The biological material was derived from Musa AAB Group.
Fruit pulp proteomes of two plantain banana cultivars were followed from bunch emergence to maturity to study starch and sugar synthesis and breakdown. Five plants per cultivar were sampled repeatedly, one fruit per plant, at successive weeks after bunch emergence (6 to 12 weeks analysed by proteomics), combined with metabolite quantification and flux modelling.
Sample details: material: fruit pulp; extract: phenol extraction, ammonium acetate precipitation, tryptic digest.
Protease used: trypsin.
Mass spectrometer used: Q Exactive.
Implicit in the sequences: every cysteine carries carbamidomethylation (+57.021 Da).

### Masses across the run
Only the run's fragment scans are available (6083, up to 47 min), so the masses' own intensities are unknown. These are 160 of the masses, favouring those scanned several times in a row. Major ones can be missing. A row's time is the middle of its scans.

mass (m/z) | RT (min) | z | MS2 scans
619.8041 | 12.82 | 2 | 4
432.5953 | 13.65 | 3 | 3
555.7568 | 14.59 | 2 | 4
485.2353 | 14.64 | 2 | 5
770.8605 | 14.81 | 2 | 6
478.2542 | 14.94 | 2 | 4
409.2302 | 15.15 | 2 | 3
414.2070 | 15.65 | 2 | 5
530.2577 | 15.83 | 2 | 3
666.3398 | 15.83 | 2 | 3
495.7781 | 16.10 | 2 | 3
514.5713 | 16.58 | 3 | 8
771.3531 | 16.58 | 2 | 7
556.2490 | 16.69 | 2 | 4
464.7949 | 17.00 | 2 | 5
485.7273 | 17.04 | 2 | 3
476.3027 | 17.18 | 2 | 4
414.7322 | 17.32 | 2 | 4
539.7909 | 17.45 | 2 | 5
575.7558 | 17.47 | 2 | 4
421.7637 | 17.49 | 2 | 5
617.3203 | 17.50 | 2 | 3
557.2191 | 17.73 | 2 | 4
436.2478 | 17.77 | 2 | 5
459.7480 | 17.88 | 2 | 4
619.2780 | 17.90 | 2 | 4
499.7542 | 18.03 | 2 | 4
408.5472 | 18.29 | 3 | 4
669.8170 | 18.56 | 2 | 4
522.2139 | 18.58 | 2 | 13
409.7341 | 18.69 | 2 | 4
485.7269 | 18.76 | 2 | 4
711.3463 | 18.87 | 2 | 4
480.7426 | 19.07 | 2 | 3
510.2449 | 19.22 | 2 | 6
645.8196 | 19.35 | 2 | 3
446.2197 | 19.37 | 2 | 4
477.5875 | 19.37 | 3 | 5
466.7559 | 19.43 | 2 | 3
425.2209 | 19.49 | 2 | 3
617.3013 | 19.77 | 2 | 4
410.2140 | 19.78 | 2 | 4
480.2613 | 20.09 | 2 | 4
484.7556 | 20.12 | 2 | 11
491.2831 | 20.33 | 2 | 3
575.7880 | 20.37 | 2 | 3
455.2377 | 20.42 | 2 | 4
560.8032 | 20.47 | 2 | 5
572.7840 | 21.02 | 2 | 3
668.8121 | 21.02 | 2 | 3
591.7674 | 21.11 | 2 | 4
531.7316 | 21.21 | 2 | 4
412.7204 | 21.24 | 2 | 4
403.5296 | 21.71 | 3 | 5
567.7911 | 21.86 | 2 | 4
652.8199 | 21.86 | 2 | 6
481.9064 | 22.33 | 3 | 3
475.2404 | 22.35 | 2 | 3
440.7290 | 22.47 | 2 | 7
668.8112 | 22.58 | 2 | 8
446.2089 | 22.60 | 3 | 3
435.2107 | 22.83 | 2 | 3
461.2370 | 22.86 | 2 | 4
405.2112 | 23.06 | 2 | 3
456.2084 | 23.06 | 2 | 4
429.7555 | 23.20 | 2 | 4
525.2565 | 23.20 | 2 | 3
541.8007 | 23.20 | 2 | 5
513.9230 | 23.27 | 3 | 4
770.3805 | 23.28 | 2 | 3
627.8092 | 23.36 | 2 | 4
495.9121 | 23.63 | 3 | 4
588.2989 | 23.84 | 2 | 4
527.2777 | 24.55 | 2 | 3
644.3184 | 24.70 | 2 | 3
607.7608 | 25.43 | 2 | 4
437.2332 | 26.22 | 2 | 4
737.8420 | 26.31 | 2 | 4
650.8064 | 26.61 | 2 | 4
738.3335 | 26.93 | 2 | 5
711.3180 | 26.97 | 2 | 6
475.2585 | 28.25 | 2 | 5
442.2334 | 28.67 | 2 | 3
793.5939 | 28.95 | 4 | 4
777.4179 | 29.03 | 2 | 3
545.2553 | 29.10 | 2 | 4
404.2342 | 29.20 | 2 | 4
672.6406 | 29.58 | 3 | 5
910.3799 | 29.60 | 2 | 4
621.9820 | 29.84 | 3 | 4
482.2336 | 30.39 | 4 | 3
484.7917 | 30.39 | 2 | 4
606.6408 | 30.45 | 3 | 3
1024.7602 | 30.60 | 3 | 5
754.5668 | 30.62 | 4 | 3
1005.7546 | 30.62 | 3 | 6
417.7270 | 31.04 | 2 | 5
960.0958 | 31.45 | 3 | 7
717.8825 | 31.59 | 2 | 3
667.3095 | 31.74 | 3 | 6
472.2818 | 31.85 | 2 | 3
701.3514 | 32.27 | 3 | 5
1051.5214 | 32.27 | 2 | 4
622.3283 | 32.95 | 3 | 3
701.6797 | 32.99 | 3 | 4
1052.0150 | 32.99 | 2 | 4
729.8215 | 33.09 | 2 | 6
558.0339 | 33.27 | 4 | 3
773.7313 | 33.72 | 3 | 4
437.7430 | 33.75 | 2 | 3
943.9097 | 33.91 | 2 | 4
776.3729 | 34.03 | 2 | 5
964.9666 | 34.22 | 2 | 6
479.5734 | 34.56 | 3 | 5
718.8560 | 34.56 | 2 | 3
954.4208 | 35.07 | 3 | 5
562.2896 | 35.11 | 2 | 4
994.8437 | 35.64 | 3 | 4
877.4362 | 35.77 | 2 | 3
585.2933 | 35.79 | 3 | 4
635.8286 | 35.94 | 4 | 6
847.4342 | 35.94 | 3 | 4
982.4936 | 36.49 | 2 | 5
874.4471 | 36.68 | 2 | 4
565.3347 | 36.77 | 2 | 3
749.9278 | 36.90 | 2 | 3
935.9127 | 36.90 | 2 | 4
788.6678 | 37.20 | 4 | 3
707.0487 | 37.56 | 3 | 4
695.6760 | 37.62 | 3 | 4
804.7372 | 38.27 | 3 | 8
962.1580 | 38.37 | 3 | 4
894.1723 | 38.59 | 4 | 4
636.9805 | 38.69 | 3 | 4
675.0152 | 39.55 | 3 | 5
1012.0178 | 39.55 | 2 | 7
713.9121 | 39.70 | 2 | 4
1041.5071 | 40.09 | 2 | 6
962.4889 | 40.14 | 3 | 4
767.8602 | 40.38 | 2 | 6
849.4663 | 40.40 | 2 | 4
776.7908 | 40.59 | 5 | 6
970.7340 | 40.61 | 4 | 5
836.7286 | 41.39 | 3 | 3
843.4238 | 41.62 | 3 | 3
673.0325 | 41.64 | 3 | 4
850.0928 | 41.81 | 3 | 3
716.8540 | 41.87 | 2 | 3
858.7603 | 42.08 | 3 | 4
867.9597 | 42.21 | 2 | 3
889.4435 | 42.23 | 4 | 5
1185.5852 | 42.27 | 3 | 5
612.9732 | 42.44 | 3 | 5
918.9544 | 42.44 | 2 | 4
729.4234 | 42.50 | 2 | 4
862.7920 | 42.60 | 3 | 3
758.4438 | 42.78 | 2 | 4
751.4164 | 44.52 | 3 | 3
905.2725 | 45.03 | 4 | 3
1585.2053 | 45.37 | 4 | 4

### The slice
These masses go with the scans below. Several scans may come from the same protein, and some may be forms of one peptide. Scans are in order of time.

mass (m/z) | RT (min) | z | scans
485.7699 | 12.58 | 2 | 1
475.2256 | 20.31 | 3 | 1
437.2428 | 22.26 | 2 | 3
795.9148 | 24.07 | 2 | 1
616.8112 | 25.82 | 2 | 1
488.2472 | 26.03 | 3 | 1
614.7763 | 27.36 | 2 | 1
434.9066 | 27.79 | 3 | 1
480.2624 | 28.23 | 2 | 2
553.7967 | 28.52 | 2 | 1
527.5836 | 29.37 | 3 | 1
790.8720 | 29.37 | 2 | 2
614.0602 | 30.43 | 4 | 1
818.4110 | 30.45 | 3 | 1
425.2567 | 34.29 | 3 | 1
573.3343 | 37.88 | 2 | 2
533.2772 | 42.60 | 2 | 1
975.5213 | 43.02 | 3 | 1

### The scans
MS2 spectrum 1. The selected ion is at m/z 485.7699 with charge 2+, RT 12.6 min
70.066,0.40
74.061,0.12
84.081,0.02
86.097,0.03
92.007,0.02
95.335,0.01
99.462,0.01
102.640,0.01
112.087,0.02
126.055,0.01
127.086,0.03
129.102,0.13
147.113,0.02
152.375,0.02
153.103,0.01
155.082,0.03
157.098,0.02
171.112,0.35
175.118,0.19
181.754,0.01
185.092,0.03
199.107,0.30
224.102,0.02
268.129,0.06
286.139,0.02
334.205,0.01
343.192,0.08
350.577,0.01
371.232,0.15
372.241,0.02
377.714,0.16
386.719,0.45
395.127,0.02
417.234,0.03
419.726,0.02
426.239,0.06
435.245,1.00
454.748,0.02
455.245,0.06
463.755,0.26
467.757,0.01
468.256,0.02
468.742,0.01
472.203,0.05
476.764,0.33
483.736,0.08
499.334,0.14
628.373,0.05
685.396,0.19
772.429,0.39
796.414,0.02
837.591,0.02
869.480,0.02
Leading candidate: TPSGEKPVR (prob. 99%)
Protein: Malate dehydrogenase (A0A804IUY5, Musa acuminata)
What each peak is:
70.07,imm(P)
74.06,a1
84.08,imm(K-NH3)
112.09,imm(R-NH3)
157.10,internal-PS-CO
171.11,a2
175.12,y1
185.09,internal-PS
199.11,b2
268.13,b3-H2O
286.14,b3
377.71,y7-H2O²⁺
386.72,y7²⁺
426.24,y8-H2O²⁺
435.25,y8²⁺
472.20,b5
476.76,p-H2O²⁺
499.33,y4
628.37,y5
685.40,y6
772.43,y7
796.41,b8
869.48,y8

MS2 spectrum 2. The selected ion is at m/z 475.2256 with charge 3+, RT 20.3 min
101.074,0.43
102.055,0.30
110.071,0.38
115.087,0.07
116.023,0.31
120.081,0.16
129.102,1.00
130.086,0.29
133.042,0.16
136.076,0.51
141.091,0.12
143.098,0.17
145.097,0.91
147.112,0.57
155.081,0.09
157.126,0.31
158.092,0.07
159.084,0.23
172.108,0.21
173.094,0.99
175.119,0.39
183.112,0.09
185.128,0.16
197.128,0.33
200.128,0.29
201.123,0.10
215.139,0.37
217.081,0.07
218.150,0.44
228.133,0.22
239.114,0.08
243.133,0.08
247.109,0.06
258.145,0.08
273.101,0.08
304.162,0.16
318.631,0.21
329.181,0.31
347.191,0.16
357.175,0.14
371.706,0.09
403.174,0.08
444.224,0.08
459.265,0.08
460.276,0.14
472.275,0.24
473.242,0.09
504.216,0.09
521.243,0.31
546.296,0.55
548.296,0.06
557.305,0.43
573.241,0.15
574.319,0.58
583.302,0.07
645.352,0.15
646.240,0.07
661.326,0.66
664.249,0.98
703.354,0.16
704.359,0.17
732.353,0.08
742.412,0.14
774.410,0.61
Leading candidate: FVRECADIEER (prob. 90%)
Protein: (wild Malaysian banana) hypothetical protein (GSMUA_158780.1, A0A8D7ACE4, Musa acuminata)
What each peak is:
102.06,imm(E)
120.08,imm(F)
133.04,imm(C(cam))
158.09,y1-NH3
175.12,y1
304.16,y2
732.35,y6

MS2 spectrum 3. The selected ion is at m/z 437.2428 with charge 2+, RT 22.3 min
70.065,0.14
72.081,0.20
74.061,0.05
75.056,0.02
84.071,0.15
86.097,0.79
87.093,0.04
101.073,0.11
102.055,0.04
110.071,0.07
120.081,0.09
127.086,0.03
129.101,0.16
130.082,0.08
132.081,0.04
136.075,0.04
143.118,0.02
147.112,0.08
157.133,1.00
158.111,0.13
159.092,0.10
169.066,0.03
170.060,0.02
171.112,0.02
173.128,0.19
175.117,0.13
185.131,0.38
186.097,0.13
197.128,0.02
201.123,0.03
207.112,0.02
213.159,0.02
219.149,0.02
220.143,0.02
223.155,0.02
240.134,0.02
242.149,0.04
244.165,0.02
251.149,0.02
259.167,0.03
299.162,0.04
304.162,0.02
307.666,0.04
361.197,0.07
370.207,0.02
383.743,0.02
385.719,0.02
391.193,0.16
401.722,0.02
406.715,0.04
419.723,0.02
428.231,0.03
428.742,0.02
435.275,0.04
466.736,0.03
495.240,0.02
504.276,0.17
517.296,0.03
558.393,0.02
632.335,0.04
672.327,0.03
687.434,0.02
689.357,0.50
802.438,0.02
Leading candidate: ALGQISER (prob. 99%)
Protein: Malate dehydrogenase (A0A804IUY5, Musa acuminata)
What each peak is:
86.10,imm(L/I)
102.06,imm(E)
143.12,internal-LG-CO
157.13,a2
171.11,internal-LG
173.13,internal-IS-CO
175.12,y1
185.13,b2
201.12,internal-IS
242.15,b3
304.16,y2
307.67,y5-H2O²⁺
370.21,b4
391.19,y3
401.72,y7²⁺
428.23,p-H2O²⁺
504.28,y4
632.34,y5
672.33,y6-NH3
689.36,y6
802.44,y7

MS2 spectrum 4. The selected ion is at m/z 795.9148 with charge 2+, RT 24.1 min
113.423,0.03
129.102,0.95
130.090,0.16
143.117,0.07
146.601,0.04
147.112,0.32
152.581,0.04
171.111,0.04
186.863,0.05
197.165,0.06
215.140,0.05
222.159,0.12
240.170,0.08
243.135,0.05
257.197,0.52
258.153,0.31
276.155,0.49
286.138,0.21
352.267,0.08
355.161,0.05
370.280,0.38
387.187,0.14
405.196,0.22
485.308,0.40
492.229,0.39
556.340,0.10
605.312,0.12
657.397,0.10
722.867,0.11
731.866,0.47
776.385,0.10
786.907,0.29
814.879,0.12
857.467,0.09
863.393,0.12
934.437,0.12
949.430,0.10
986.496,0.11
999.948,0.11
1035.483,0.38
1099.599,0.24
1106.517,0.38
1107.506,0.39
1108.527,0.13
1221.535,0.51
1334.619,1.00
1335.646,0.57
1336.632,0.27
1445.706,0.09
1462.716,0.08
Leading candidate: KKLDATAEELSEEK (prob. 99%)
Protein: Malate dehydrogenase (A0A804IUY5, Musa acuminata)
What each peak is:
129.10,y1-H2O
147.11,y1
215.14,internal-EL-CO
240.17,b2-NH3
243.14,internal-EL
257.20,b2
276.16,y2
352.27,b3-H2O
370.28,b3
387.19,y3-H2O
405.20,y3
485.31,b4
492.23,y4
556.34,b5
605.31,y5
657.40,b6
722.87,b13²⁺
731.87,y13²⁺
786.91,p-H2O²⁺
857.47,b8
863.39,y7
934.44,y8
986.50,b9
1035.48,y9
1099.60,b10
1106.52,y10
1221.54,y11
1334.62,y12
1445.71,y13-NH3
1462.72,y13

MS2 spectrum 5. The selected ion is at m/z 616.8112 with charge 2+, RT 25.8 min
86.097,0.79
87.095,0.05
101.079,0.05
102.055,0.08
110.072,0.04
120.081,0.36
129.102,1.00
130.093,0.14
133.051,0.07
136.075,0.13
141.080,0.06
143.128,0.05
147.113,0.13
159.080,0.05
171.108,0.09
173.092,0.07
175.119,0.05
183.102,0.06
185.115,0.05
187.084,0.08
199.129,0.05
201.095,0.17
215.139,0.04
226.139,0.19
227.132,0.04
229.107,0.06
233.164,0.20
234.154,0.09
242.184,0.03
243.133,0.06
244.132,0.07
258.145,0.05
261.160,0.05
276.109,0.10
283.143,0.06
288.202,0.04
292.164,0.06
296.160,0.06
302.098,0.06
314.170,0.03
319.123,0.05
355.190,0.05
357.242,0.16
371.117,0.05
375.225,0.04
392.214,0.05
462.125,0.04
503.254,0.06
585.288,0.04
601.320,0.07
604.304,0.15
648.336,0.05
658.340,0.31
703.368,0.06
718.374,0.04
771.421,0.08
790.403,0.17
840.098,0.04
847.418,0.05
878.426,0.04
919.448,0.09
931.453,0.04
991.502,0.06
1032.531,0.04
Leading candidate: EALESVTAEQR (prob. 99%)
Protein: (wild Malaysian banana) hypothetical protein (GSMUA_255200.1, A0A804J078, Musa acuminata)
What each peak is:
86.10,imm(L/I)
102.06,a1
173.09,a2
175.12,y1
296.16,b3-H2O
314.17,b3
503.25,y4
604.30,y5
703.37,y6
790.40,y7
919.45,y8
1032.53,y9
Apparently also in the isolation window: ADDCIGPEVEK (2+), giving y1 147.11, b3 302.10, y3 375.23, b4 462.13, y5 601.32, y6 658.34, y7 771.42, y8 931.45

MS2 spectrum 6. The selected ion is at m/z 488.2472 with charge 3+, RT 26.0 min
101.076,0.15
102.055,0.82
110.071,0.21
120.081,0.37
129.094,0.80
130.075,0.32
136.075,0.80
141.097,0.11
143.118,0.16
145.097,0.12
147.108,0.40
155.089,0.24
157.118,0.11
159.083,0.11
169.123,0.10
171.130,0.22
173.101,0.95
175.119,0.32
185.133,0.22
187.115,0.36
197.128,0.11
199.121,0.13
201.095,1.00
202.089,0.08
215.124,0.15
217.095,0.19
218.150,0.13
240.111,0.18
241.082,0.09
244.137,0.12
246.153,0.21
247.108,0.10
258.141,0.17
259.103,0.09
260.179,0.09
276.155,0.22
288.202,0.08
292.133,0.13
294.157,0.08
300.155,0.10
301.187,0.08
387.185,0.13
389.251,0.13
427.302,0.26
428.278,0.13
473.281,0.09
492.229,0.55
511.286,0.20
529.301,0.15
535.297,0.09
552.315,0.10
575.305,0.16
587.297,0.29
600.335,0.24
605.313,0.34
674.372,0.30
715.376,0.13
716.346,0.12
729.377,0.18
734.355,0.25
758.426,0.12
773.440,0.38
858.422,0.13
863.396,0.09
Relative to scan 4, this peptide measures about 128.10 Da lighter. Shared peaks include scan 4's y2, y4, y5 and y7. Moved by the same mass: that scan's b6 to 529.30 (b5 here), b8 to 729.38 (b7 here).
Leading candidate: KLDATAEELSEEK (prob. 99%)
Protein: Malate dehydrogenase (A0A804IUY5, Musa acuminata)
What each peak is:
102.06,imm(E)
276.16,y2
294.16,y5-H2O²⁺
300.16,internal-LDA
387.19,y3-H2O
492.23,y4
511.29,b5-H2O
529.30,b5
587.30,y5-H2O
600.34,b6
605.31,y5
716.35,y6-H2O
729.38,b7
734.36,y6
858.42,b8
863.40,y7

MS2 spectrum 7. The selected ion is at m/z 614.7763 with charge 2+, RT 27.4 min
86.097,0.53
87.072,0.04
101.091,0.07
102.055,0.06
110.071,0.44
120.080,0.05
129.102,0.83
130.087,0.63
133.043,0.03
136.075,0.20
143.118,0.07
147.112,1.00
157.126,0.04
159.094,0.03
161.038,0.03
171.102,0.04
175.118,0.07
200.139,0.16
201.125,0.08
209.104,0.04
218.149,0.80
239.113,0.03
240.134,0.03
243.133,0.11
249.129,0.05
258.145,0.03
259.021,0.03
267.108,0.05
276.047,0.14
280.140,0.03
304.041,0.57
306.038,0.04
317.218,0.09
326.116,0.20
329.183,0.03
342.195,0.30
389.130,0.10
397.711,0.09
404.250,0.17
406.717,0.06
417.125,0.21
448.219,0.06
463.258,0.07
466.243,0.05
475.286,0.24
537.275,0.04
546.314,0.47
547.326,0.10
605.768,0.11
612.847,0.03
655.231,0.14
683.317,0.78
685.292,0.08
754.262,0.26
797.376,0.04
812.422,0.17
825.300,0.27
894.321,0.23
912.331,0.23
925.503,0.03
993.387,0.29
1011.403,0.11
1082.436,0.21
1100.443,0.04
Leading candidate: unknown

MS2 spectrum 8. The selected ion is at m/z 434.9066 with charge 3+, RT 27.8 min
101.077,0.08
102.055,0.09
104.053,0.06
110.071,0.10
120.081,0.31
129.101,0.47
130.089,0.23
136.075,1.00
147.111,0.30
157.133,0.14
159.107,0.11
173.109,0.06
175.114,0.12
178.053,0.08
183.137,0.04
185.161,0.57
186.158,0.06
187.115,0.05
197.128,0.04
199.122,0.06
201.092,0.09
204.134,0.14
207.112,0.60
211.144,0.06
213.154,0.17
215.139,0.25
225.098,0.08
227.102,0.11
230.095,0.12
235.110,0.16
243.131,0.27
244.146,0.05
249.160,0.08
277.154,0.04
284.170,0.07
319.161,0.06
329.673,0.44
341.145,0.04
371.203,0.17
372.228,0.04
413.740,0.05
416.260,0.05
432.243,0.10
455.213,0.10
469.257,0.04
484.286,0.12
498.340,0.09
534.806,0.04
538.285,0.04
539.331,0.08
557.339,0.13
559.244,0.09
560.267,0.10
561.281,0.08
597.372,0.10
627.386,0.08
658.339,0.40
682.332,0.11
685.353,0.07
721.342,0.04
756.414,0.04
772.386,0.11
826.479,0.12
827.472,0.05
Leading candidate: AYLETQIISHK (prob. 99%)
Protein: (wild Malaysian banana) hypothetical protein (GSMUA_346140.1, A0A804K5X0, Musa acuminata)
What each peak is:
102.06,imm(E)
110.07,imm(H)
129.10,y1-H2O
136.08,imm(Y)
147.11,y1
207.11,a2
235.11,b2
284.17,y2
371.20,y3
413.74,y7²⁺
469.26,y8-H2O²⁺
484.29,y4
534.81,y9²⁺
560.27,b5-H2O
597.37,y5
826.48,y7

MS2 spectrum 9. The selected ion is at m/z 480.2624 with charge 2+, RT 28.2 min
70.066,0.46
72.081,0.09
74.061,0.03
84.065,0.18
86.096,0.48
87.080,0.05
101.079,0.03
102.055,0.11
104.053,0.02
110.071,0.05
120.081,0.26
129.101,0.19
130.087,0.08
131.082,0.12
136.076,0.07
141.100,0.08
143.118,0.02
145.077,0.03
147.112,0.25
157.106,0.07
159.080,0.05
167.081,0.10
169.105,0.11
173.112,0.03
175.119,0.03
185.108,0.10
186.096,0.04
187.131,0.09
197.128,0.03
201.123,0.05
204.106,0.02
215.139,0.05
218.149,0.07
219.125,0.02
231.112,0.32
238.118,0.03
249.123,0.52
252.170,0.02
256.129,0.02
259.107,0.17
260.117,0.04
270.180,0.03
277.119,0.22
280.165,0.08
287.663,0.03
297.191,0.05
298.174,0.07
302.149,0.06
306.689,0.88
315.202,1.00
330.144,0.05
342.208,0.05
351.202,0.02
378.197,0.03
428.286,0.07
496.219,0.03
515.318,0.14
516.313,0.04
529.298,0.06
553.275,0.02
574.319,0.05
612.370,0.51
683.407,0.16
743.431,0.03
Leading candidate: EFAPSIPAK (prob. 99%)
Protein: Malate dehydrogenase (A0A804IUY5, Musa acuminata)
What each peak is:
70.07,imm(P)
86.10,imm(L/I)
102.06,a1
120.08,imm(F)
129.10,y1-H2O
130.09,y1-NH3
147.11,y1
201.12,y2-NH3
218.15,y2
238.12,internal-APS-H2O
249.12,a2
256.13,internal-APS
259.11,b2-H2O
277.12,b2
297.19,y3-H2O
298.17,y3-NH3
306.69,y6²⁺
315.20,y3
330.14,b3-H2O
342.21,y7²⁺
428.29,y4
515.32,y5
612.37,y6
683.41,y7

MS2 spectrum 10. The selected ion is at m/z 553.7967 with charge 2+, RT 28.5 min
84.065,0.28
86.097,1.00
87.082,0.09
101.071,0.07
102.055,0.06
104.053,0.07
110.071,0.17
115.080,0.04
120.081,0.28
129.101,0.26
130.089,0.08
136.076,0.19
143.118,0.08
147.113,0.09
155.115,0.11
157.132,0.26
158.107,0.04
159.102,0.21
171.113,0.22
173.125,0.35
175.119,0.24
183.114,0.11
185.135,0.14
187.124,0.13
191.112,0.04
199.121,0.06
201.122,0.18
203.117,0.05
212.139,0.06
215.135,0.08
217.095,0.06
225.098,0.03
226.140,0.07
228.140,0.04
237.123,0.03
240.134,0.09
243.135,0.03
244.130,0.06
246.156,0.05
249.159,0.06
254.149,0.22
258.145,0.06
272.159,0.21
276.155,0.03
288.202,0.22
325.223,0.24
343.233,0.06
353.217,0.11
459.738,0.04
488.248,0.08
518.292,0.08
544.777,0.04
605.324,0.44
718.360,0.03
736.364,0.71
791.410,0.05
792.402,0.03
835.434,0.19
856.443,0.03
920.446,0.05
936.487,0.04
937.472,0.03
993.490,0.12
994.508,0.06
Leading candidate: LGTVMSTEIR (prob. 99%)
Protein: (wild Malaysian banana) hypothetical protein (GSMUA_346140.1, A0A804K5X0, Musa acuminata)
What each peak is:
86.10,imm(L/I)
102.06,imm(E)
104.05,imm(M)
143.12,a2
171.11,b2
175.12,y1
183.11,internal-TV-H2O
201.12,internal-TV
240.13,internal-GTV-H2O
243.14,internal-EI
254.15,b3-H2O
258.15,internal-GTV
272.16,b3
288.20,y2
353.22,b4-H2O
459.74,y8-H2O²⁺
488.25,y9-H2O²⁺
518.29,y4
605.32,y5
718.36,y6-H2O
736.36,y6
835.43,y7
936.49,y8

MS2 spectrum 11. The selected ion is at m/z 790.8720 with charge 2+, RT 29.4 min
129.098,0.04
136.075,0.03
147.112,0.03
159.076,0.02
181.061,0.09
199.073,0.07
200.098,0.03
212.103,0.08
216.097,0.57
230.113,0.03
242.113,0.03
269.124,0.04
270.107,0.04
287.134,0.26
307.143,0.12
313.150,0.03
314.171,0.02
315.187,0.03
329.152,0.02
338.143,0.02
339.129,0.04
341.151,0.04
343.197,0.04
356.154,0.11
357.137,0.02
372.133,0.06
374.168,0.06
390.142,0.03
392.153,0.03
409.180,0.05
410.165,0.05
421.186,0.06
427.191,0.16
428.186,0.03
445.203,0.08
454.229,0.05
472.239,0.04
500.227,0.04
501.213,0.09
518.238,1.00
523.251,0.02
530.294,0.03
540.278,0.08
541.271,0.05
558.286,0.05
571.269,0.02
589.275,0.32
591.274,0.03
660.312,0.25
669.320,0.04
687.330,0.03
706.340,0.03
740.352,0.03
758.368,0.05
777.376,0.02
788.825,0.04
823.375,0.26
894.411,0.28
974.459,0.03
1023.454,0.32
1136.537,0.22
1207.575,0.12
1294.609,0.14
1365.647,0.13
Leading candidate: SQASALEAYAAPNCK (prob. 99%)
Protein: Malate dehydrogenase (A0A804IUY5, Musa acuminata)
What each peak is:
136.08,imm(Y)
147.11,y1
159.08,internal-AS
199.07,b2-NH3
212.10,internal-PN
216.10,b2
230.11,internal-ASA
269.12,b3-H2O
270.11,b3-NH3
287.13,b3
307.14,y2
314.17,internal-ALE
343.20,internal-ASAL
356.15,b4-H2O
357.14,b4-NH3
372.13,internal-PNC
374.17,b4
421.19,y3
427.19,b5-H2O
445.20,b5
500.23,y4-H2O
501.21,y4-NH3
518.24,y4
530.29,a6
540.28,b6-H2O
558.29,b6
589.28,y5
660.31,y6
669.32,b7-H2O
687.33,b7
740.35,b8-H2O
758.37,b8
823.38,y7
894.41,y8
974.46,b10-H2O
1023.45,y9
1136.54,y10
1207.58,y11
1294.61,y12
1365.65,y13

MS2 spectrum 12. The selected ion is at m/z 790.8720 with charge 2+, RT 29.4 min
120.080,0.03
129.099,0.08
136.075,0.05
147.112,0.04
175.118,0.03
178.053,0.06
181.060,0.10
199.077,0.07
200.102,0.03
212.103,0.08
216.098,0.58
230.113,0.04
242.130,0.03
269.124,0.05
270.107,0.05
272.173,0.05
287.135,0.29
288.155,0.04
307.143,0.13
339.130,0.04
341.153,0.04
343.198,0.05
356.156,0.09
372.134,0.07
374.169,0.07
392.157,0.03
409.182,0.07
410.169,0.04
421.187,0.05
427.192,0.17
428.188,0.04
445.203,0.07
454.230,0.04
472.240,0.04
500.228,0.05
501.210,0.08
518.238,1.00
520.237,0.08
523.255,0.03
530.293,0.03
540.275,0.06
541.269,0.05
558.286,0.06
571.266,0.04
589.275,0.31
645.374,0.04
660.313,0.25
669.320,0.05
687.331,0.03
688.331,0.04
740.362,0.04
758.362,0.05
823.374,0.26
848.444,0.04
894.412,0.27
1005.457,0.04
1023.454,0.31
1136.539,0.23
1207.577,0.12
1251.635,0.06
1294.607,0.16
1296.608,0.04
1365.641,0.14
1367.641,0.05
Same precursor as scan 11 and at about the same time. Shared peaks include that scan's y6, y7, y8, y9, y10, y11, y12 and y13.
Leading candidate: SQASALEAYAAPNCK (prob. 99%)
Protein: Malate dehydrogenase (A0A804IUY5, Musa acuminata)
What each peak is:
136.08,imm(Y)
147.11,y1
200.10,internal-QA
212.10,internal-PN
216.10,b2
230.11,internal-ASA
269.12,b3-H2O
270.11,b3-NH3
287.14,b3
307.14,y2
343.20,internal-ASAL
356.16,b4-H2O
372.13,internal-PNC
374.17,b4
421.19,y3
427.19,b5-H2O
445.20,b5
500.23,y4-H2O
501.21,y4-NH3
518.24,y4
530.29,a6
540.28,b6-H2O
558.29,b6
589.28,y5
660.31,y6
669.32,b7-H2O
687.33,b7
740.36,b8-H2O
758.36,b8
823.37,y7
894.41,y8
1023.45,y9
1136.54,y10
1207.58,y11
1294.61,y12
1365.64,y13

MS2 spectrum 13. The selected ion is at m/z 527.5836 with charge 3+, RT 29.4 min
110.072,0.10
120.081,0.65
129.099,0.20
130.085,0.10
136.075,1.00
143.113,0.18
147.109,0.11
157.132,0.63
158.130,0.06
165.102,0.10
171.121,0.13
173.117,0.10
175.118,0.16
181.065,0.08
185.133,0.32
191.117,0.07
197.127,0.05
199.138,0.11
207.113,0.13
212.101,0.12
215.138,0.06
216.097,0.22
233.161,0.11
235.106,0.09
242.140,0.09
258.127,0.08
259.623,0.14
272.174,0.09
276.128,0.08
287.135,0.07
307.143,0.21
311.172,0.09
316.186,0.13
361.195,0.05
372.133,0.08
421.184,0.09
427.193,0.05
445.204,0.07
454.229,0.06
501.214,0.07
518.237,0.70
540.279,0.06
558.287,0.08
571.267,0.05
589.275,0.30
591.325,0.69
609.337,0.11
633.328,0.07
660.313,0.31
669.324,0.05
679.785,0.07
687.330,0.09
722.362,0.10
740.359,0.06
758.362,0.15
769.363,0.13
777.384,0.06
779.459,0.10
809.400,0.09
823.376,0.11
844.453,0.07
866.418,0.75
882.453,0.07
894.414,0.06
The same neutral mass as scan 11, at another charge and at about the same time. Shared peaks include that scan's b8, y2, y3, y4, y5, y6, y7 and y8.
Leading candidate: SQASALEAYAAPNCK (prob. 99%)
Protein: Malate dehydrogenase (A0A804IUY5, Musa acuminata)
What each peak is:
130.09,y1-NH3
136.08,imm(Y)
216.10,b2
259.62,y4²⁺
287.14,b3
307.14,y2
372.13,internal-PNC
421.18,y3
427.19,b5-H2O
445.20,b5
501.21,y4-NH3
518.24,y4
540.28,b6-H2O
558.29,b6
589.28,y5
660.31,y6
669.32,b7-H2O
687.33,b7
740.36,b8-H2O
758.36,b8
823.38,y7
894.41,y8

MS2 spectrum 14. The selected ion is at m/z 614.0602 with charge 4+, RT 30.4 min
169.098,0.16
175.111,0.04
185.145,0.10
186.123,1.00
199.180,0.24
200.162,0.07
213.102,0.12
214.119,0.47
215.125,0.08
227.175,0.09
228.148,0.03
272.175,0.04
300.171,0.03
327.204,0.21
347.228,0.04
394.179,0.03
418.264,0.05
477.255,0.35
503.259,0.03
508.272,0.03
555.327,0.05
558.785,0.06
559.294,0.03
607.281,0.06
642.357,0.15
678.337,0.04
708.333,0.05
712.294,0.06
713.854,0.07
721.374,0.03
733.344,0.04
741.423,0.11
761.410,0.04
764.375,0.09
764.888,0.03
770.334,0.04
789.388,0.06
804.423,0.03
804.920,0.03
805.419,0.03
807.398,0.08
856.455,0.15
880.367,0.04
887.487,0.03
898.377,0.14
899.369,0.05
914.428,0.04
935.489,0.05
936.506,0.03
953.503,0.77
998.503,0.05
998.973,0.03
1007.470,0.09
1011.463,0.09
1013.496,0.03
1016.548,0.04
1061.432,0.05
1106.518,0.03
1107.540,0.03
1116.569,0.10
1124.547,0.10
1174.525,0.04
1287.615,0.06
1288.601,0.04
Leading candidate: NVIIWGNHSSTQYPDVSHATVK (prob. 99%)
Protein: Malate dehydrogenase (A0A804IUY5, Musa acuminata)
What each peak is:
186.12,a2
199.18,internal-II-CO
214.12,b2
227.18,internal-II
272.18,internal-IW-CO
300.17,internal-IW
327.20,b3
347.23,y3
418.26,y4
477.26,y9²⁺
555.33,y5
558.79,y10²⁺
607.28,internal-PDVSHA
642.36,y6
708.33,y13-NH3²⁺
741.42,y7
856.46,y8
914.43,y17²⁺
935.49,y9-H2O
953.50,y9
998.97,y18-NH3²⁺
1007.47,y18²⁺
1116.57,y10

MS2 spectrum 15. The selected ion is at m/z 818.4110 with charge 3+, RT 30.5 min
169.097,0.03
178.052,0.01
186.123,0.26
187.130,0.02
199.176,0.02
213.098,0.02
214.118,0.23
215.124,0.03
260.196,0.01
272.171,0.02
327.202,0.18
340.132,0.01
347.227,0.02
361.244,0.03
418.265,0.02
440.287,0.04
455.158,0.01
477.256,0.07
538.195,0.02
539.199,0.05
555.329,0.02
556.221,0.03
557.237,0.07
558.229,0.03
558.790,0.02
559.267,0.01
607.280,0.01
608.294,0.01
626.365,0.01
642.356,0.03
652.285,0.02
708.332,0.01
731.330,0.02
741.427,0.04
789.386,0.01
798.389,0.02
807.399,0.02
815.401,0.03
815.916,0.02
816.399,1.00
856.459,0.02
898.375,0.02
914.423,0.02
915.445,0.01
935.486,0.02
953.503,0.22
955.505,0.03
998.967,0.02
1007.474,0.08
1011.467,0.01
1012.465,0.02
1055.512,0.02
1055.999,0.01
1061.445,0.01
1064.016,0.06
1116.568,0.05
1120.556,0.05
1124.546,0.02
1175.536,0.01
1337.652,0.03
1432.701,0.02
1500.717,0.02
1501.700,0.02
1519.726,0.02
Same neutral mass as scan 14, in a different charge state and at about the same time. Recurring here: that scan's y7, y8, y9, y9²⁺, y10, y10²⁺, y17²⁺ and y18²⁺.
Leading candidate: NVIIWGNHSSTQYPDVSHATVK (prob. 99%)
Protein: Malate dehydrogenase (A0A804IUY5, Musa acuminata)
What each peak is:
186.12,a2
214.12,b2
215.12,b2 13C
327.20,b3
347.23,y3
418.27,y4
440.29,b4
477.26,y9²⁺
555.33,y5
558.79,y10²⁺
607.28,internal-PDVSHA
626.37,b5
642.36,y6
741.43,y7
856.46,y8
914.42,y17²⁺
935.49,y9-H2O
953.50,y9
998.97,y18-NH3²⁺
1007.47,y18²⁺
1055.51,y19-NH3²⁺
1064.02,y19²⁺
1116.57,y10
1120.56,y20²⁺
1337.65,b12
1432.70,y13
1500.72,b13
1519.73,y14

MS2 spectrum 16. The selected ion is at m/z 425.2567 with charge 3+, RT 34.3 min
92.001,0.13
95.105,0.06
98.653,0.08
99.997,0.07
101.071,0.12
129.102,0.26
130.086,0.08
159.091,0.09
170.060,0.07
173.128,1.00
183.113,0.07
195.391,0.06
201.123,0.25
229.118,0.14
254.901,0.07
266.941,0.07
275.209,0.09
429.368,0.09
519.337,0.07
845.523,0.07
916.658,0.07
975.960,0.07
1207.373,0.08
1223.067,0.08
Leading candidate: TVLDAAALMLKK (prob. 90%)
Protein: (wild Malaysian banana) hypothetical protein (GSMUA_346140.1, A0A804K5X0, Musa acuminata)
What each peak is:
129.10,y1-H2O
130.09,y1-NH3
173.13,a2
183.11,b2-H2O
201.12,b2
229.12,internal-LD
275.21,y2
519.34,y4
845.52,y8

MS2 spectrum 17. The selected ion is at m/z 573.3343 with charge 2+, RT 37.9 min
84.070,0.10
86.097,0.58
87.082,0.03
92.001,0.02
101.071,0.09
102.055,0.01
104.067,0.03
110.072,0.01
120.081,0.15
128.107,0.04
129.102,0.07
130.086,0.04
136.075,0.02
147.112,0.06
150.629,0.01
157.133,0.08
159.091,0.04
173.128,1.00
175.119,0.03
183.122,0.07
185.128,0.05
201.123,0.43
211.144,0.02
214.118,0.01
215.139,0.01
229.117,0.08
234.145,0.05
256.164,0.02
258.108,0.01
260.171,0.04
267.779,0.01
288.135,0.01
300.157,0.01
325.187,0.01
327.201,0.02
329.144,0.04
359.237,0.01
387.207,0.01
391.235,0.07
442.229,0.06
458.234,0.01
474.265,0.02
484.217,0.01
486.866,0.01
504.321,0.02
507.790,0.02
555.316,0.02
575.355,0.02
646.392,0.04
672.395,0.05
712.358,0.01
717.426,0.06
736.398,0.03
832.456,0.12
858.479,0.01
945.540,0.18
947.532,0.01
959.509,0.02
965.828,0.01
Against scan 16, the neutral mass is about 128.09 Da lighter. Recurring here: that scan's b2. Shifted by that mass: that scan's y2 to 147.11 (y1 here), y4 to 391.24 (y3 here), y8 to 717.43 (y7 here).
Leading candidate: TVLDAAALMLK (prob. 99%)
Protein: (wild Malaysian banana) hypothetical protein (GSMUA_346140.1, A0A804K5X0, Musa acuminata)
What each peak is:
86.10,imm(L/I)
129.10,y1-H2O
130.09,y1-NH3
147.11,y1
157.13,internal-AL-CO
173.13,a2
185.13,internal-AL
201.12,b2
214.12,internal-AAA
229.12,internal-LD
256.16,internal-AAL
258.11,internal-DAA
327.20,internal-AAAL
329.14,internal-DAAA
387.21,internal-AALM
391.24,y3
504.32,y4
575.36,y5
646.39,y6
717.43,y7
832.46,y8
945.54,y9

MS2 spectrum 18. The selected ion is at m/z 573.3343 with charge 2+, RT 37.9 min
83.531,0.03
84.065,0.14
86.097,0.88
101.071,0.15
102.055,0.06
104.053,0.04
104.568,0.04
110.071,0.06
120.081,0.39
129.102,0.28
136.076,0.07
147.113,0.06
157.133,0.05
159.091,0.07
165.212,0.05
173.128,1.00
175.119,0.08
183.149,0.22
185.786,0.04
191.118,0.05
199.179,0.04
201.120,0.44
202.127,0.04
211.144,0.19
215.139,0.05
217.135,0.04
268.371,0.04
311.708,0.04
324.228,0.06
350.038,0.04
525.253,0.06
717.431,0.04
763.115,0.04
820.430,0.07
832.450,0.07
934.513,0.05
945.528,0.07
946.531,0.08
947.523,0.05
Same precursor as scan 17 and at about the same time. Recurring here: scan 17's b2, y1, y7, y8 and y9.
Leading candidate: TVLDAAALMLK (prob. 90%)
Protein: (wild Malaysian banana) hypothetical protein (GSMUA_346140.1, A0A804K5X0, Musa acuminata)
What each peak is:
86.10,imm(L/I)
104.05,imm(M)
129.10,y1-H2O
147.11,y1
173.13,a2
201.12,b2
717.43,y7
832.45,y8
945.53,y9

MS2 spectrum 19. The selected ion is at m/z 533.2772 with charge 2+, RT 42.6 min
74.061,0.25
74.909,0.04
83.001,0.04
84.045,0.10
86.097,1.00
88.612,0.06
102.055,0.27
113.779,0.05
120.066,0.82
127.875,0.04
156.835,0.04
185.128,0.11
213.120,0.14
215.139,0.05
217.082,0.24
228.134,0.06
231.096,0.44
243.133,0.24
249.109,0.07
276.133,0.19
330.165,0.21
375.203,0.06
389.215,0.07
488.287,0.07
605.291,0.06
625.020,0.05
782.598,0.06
Leading candidate: TDIFQVLET (prob. 99%)
Protein: (wild Malaysian banana) hypothetical protein (GSMUA_346140.1, A0A804K5X0, Musa acuminata)
What each peak is:
74.06,a1
84.05,imm(E-H2O)
86.10,imm(L/I)
102.06,y1-H2O
120.07,y1
215.14,internal-LE-CO
217.08,b2
228.13,internal-QV
231.10,y2-H2O
243.13,internal-LE
249.11,y2
276.13,internal-FQ
330.17,b3
375.20,internal-FQV
488.29,internal-IFQV
605.29,b5

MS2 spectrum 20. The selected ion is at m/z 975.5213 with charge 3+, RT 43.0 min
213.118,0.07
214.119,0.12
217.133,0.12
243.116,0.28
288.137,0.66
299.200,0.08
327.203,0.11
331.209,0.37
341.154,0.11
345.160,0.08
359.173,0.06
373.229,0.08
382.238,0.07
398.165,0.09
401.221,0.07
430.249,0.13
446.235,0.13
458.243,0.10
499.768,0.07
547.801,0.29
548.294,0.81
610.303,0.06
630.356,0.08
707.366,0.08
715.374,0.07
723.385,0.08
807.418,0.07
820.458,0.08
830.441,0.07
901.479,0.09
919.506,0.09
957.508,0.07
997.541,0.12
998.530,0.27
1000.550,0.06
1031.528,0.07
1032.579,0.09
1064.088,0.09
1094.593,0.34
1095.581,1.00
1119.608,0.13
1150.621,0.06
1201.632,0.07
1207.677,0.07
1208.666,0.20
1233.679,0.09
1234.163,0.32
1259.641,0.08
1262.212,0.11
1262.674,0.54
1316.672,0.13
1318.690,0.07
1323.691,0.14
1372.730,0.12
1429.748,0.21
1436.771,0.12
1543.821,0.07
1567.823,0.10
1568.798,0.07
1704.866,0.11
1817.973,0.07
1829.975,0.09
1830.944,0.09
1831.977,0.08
Leading candidate: GVMLGPDQPVILHMLDIPPAAEALN(+0.98)GVR (prob. 99%)
Protein: Malate dehydrogenase (A0A804IUY5, Musa acuminata)
What each peak is:
288.14,b3
331.21,y3
373.23,a4
398.17,internal-GPDQ
401.22,b4
430.25,a5
446.24,y4
458.24,b5
499.77,y10²⁺
548.29,y11²⁺
630.36,y6
830.44,y8
901.48,y9
957.51,y18-NH3²⁺
998.53,y10
1064.09,y20²⁺
1095.58,y11
1119.61,y21-NH3²⁺
1208.67,y12
1234.16,y23²⁺
1262.67,y24²⁺
1323.69,y13
1436.77,y14
1567.82,y15
1704.87,y16
1817.97,y17
1829.98,b17

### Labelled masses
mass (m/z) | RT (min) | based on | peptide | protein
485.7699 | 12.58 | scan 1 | TPSGEKPVR | Malate dehydrogenase (A0A804IUY5)
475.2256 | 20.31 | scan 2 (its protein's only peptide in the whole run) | FVRECADIEER | (wild Malaysian banana) hypothetical protein (A0A8D7ACE4) (rests on one peptide)
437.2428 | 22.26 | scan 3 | ALGQISER | Malate dehydrogenase (A0A804IUY5)
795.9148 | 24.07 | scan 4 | KKLDATAEELSEEK | Malate dehydrogenase (A0A804IUY5)
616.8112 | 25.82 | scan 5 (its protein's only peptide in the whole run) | EALESVTAEQR | (wild Malaysian banana) hypothetical protein (A0A804J078) (rests on one peptide)
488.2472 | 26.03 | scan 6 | KLDATAEELSEEK | Malate dehydrogenase (A0A804IUY5)
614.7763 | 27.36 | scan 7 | unknown | -
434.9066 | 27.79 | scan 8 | AYLETQIISHK | (wild Malaysian banana) hypothetical protein (A0A804K5X0)
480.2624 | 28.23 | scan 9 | EFAPSIPAK | Malate dehydrogenase (A0A804IUY5)
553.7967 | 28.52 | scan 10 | LGTVMSTEIR | (wild Malaysian banana) hypothetical protein (A0A804K5X0)
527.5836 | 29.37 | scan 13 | SQASALEAYAAPNCK | Malate dehydrogenase (A0A804IUY5)
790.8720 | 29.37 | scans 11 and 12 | SQASALEAYAAPNCK | Malate dehydrogenase (A0A804IUY5)
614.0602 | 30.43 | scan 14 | NVIIWGNHSSTQYPDVSHATVK | Malate dehydrogenase (A0A804IUY5)
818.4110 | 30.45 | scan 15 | NVIIWGNHSSTQYPDVSHATVK | Malate dehydrogenase (A0A804IUY5)
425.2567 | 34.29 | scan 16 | TVLDAAALMLKK | (wild Malaysian banana) hypothetical protein (A0A804K5X0)
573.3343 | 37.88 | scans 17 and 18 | TVLDAAALMLK | (wild Malaysian banana) hypothetical protein (A0A804K5X0)
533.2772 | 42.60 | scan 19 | TDIFQVLET | (wild Malaysian banana) hypothetical protein (A0A804K5X0)
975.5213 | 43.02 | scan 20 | GVMLGPDQPVILHMLDIPPAAEALN(+0.98)GVR | Malate dehydrogenase (A0A804IUY5)

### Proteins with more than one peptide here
- Scans 1, 3, 4, 6, 9, 11, 12, 13, 14, 15 and 20: 8 peptides of Malate dehydrogenase (A0A804IUY5, Musa acuminata). These scans cover residues 28-55, 112-126, 143-151, 164-171, 181-211 and 311-324 of its 332 residues.
- Scans 8, 10, 16, 17, 18 and 19: 5 peptides of (wild Malaysian banana) hypothetical protein (GSMUA_346140.1, A0A804K5X0, Musa acuminata). These scans cover residues 95-105, 112-121, 187-198 and 219-227 of its 227 residues.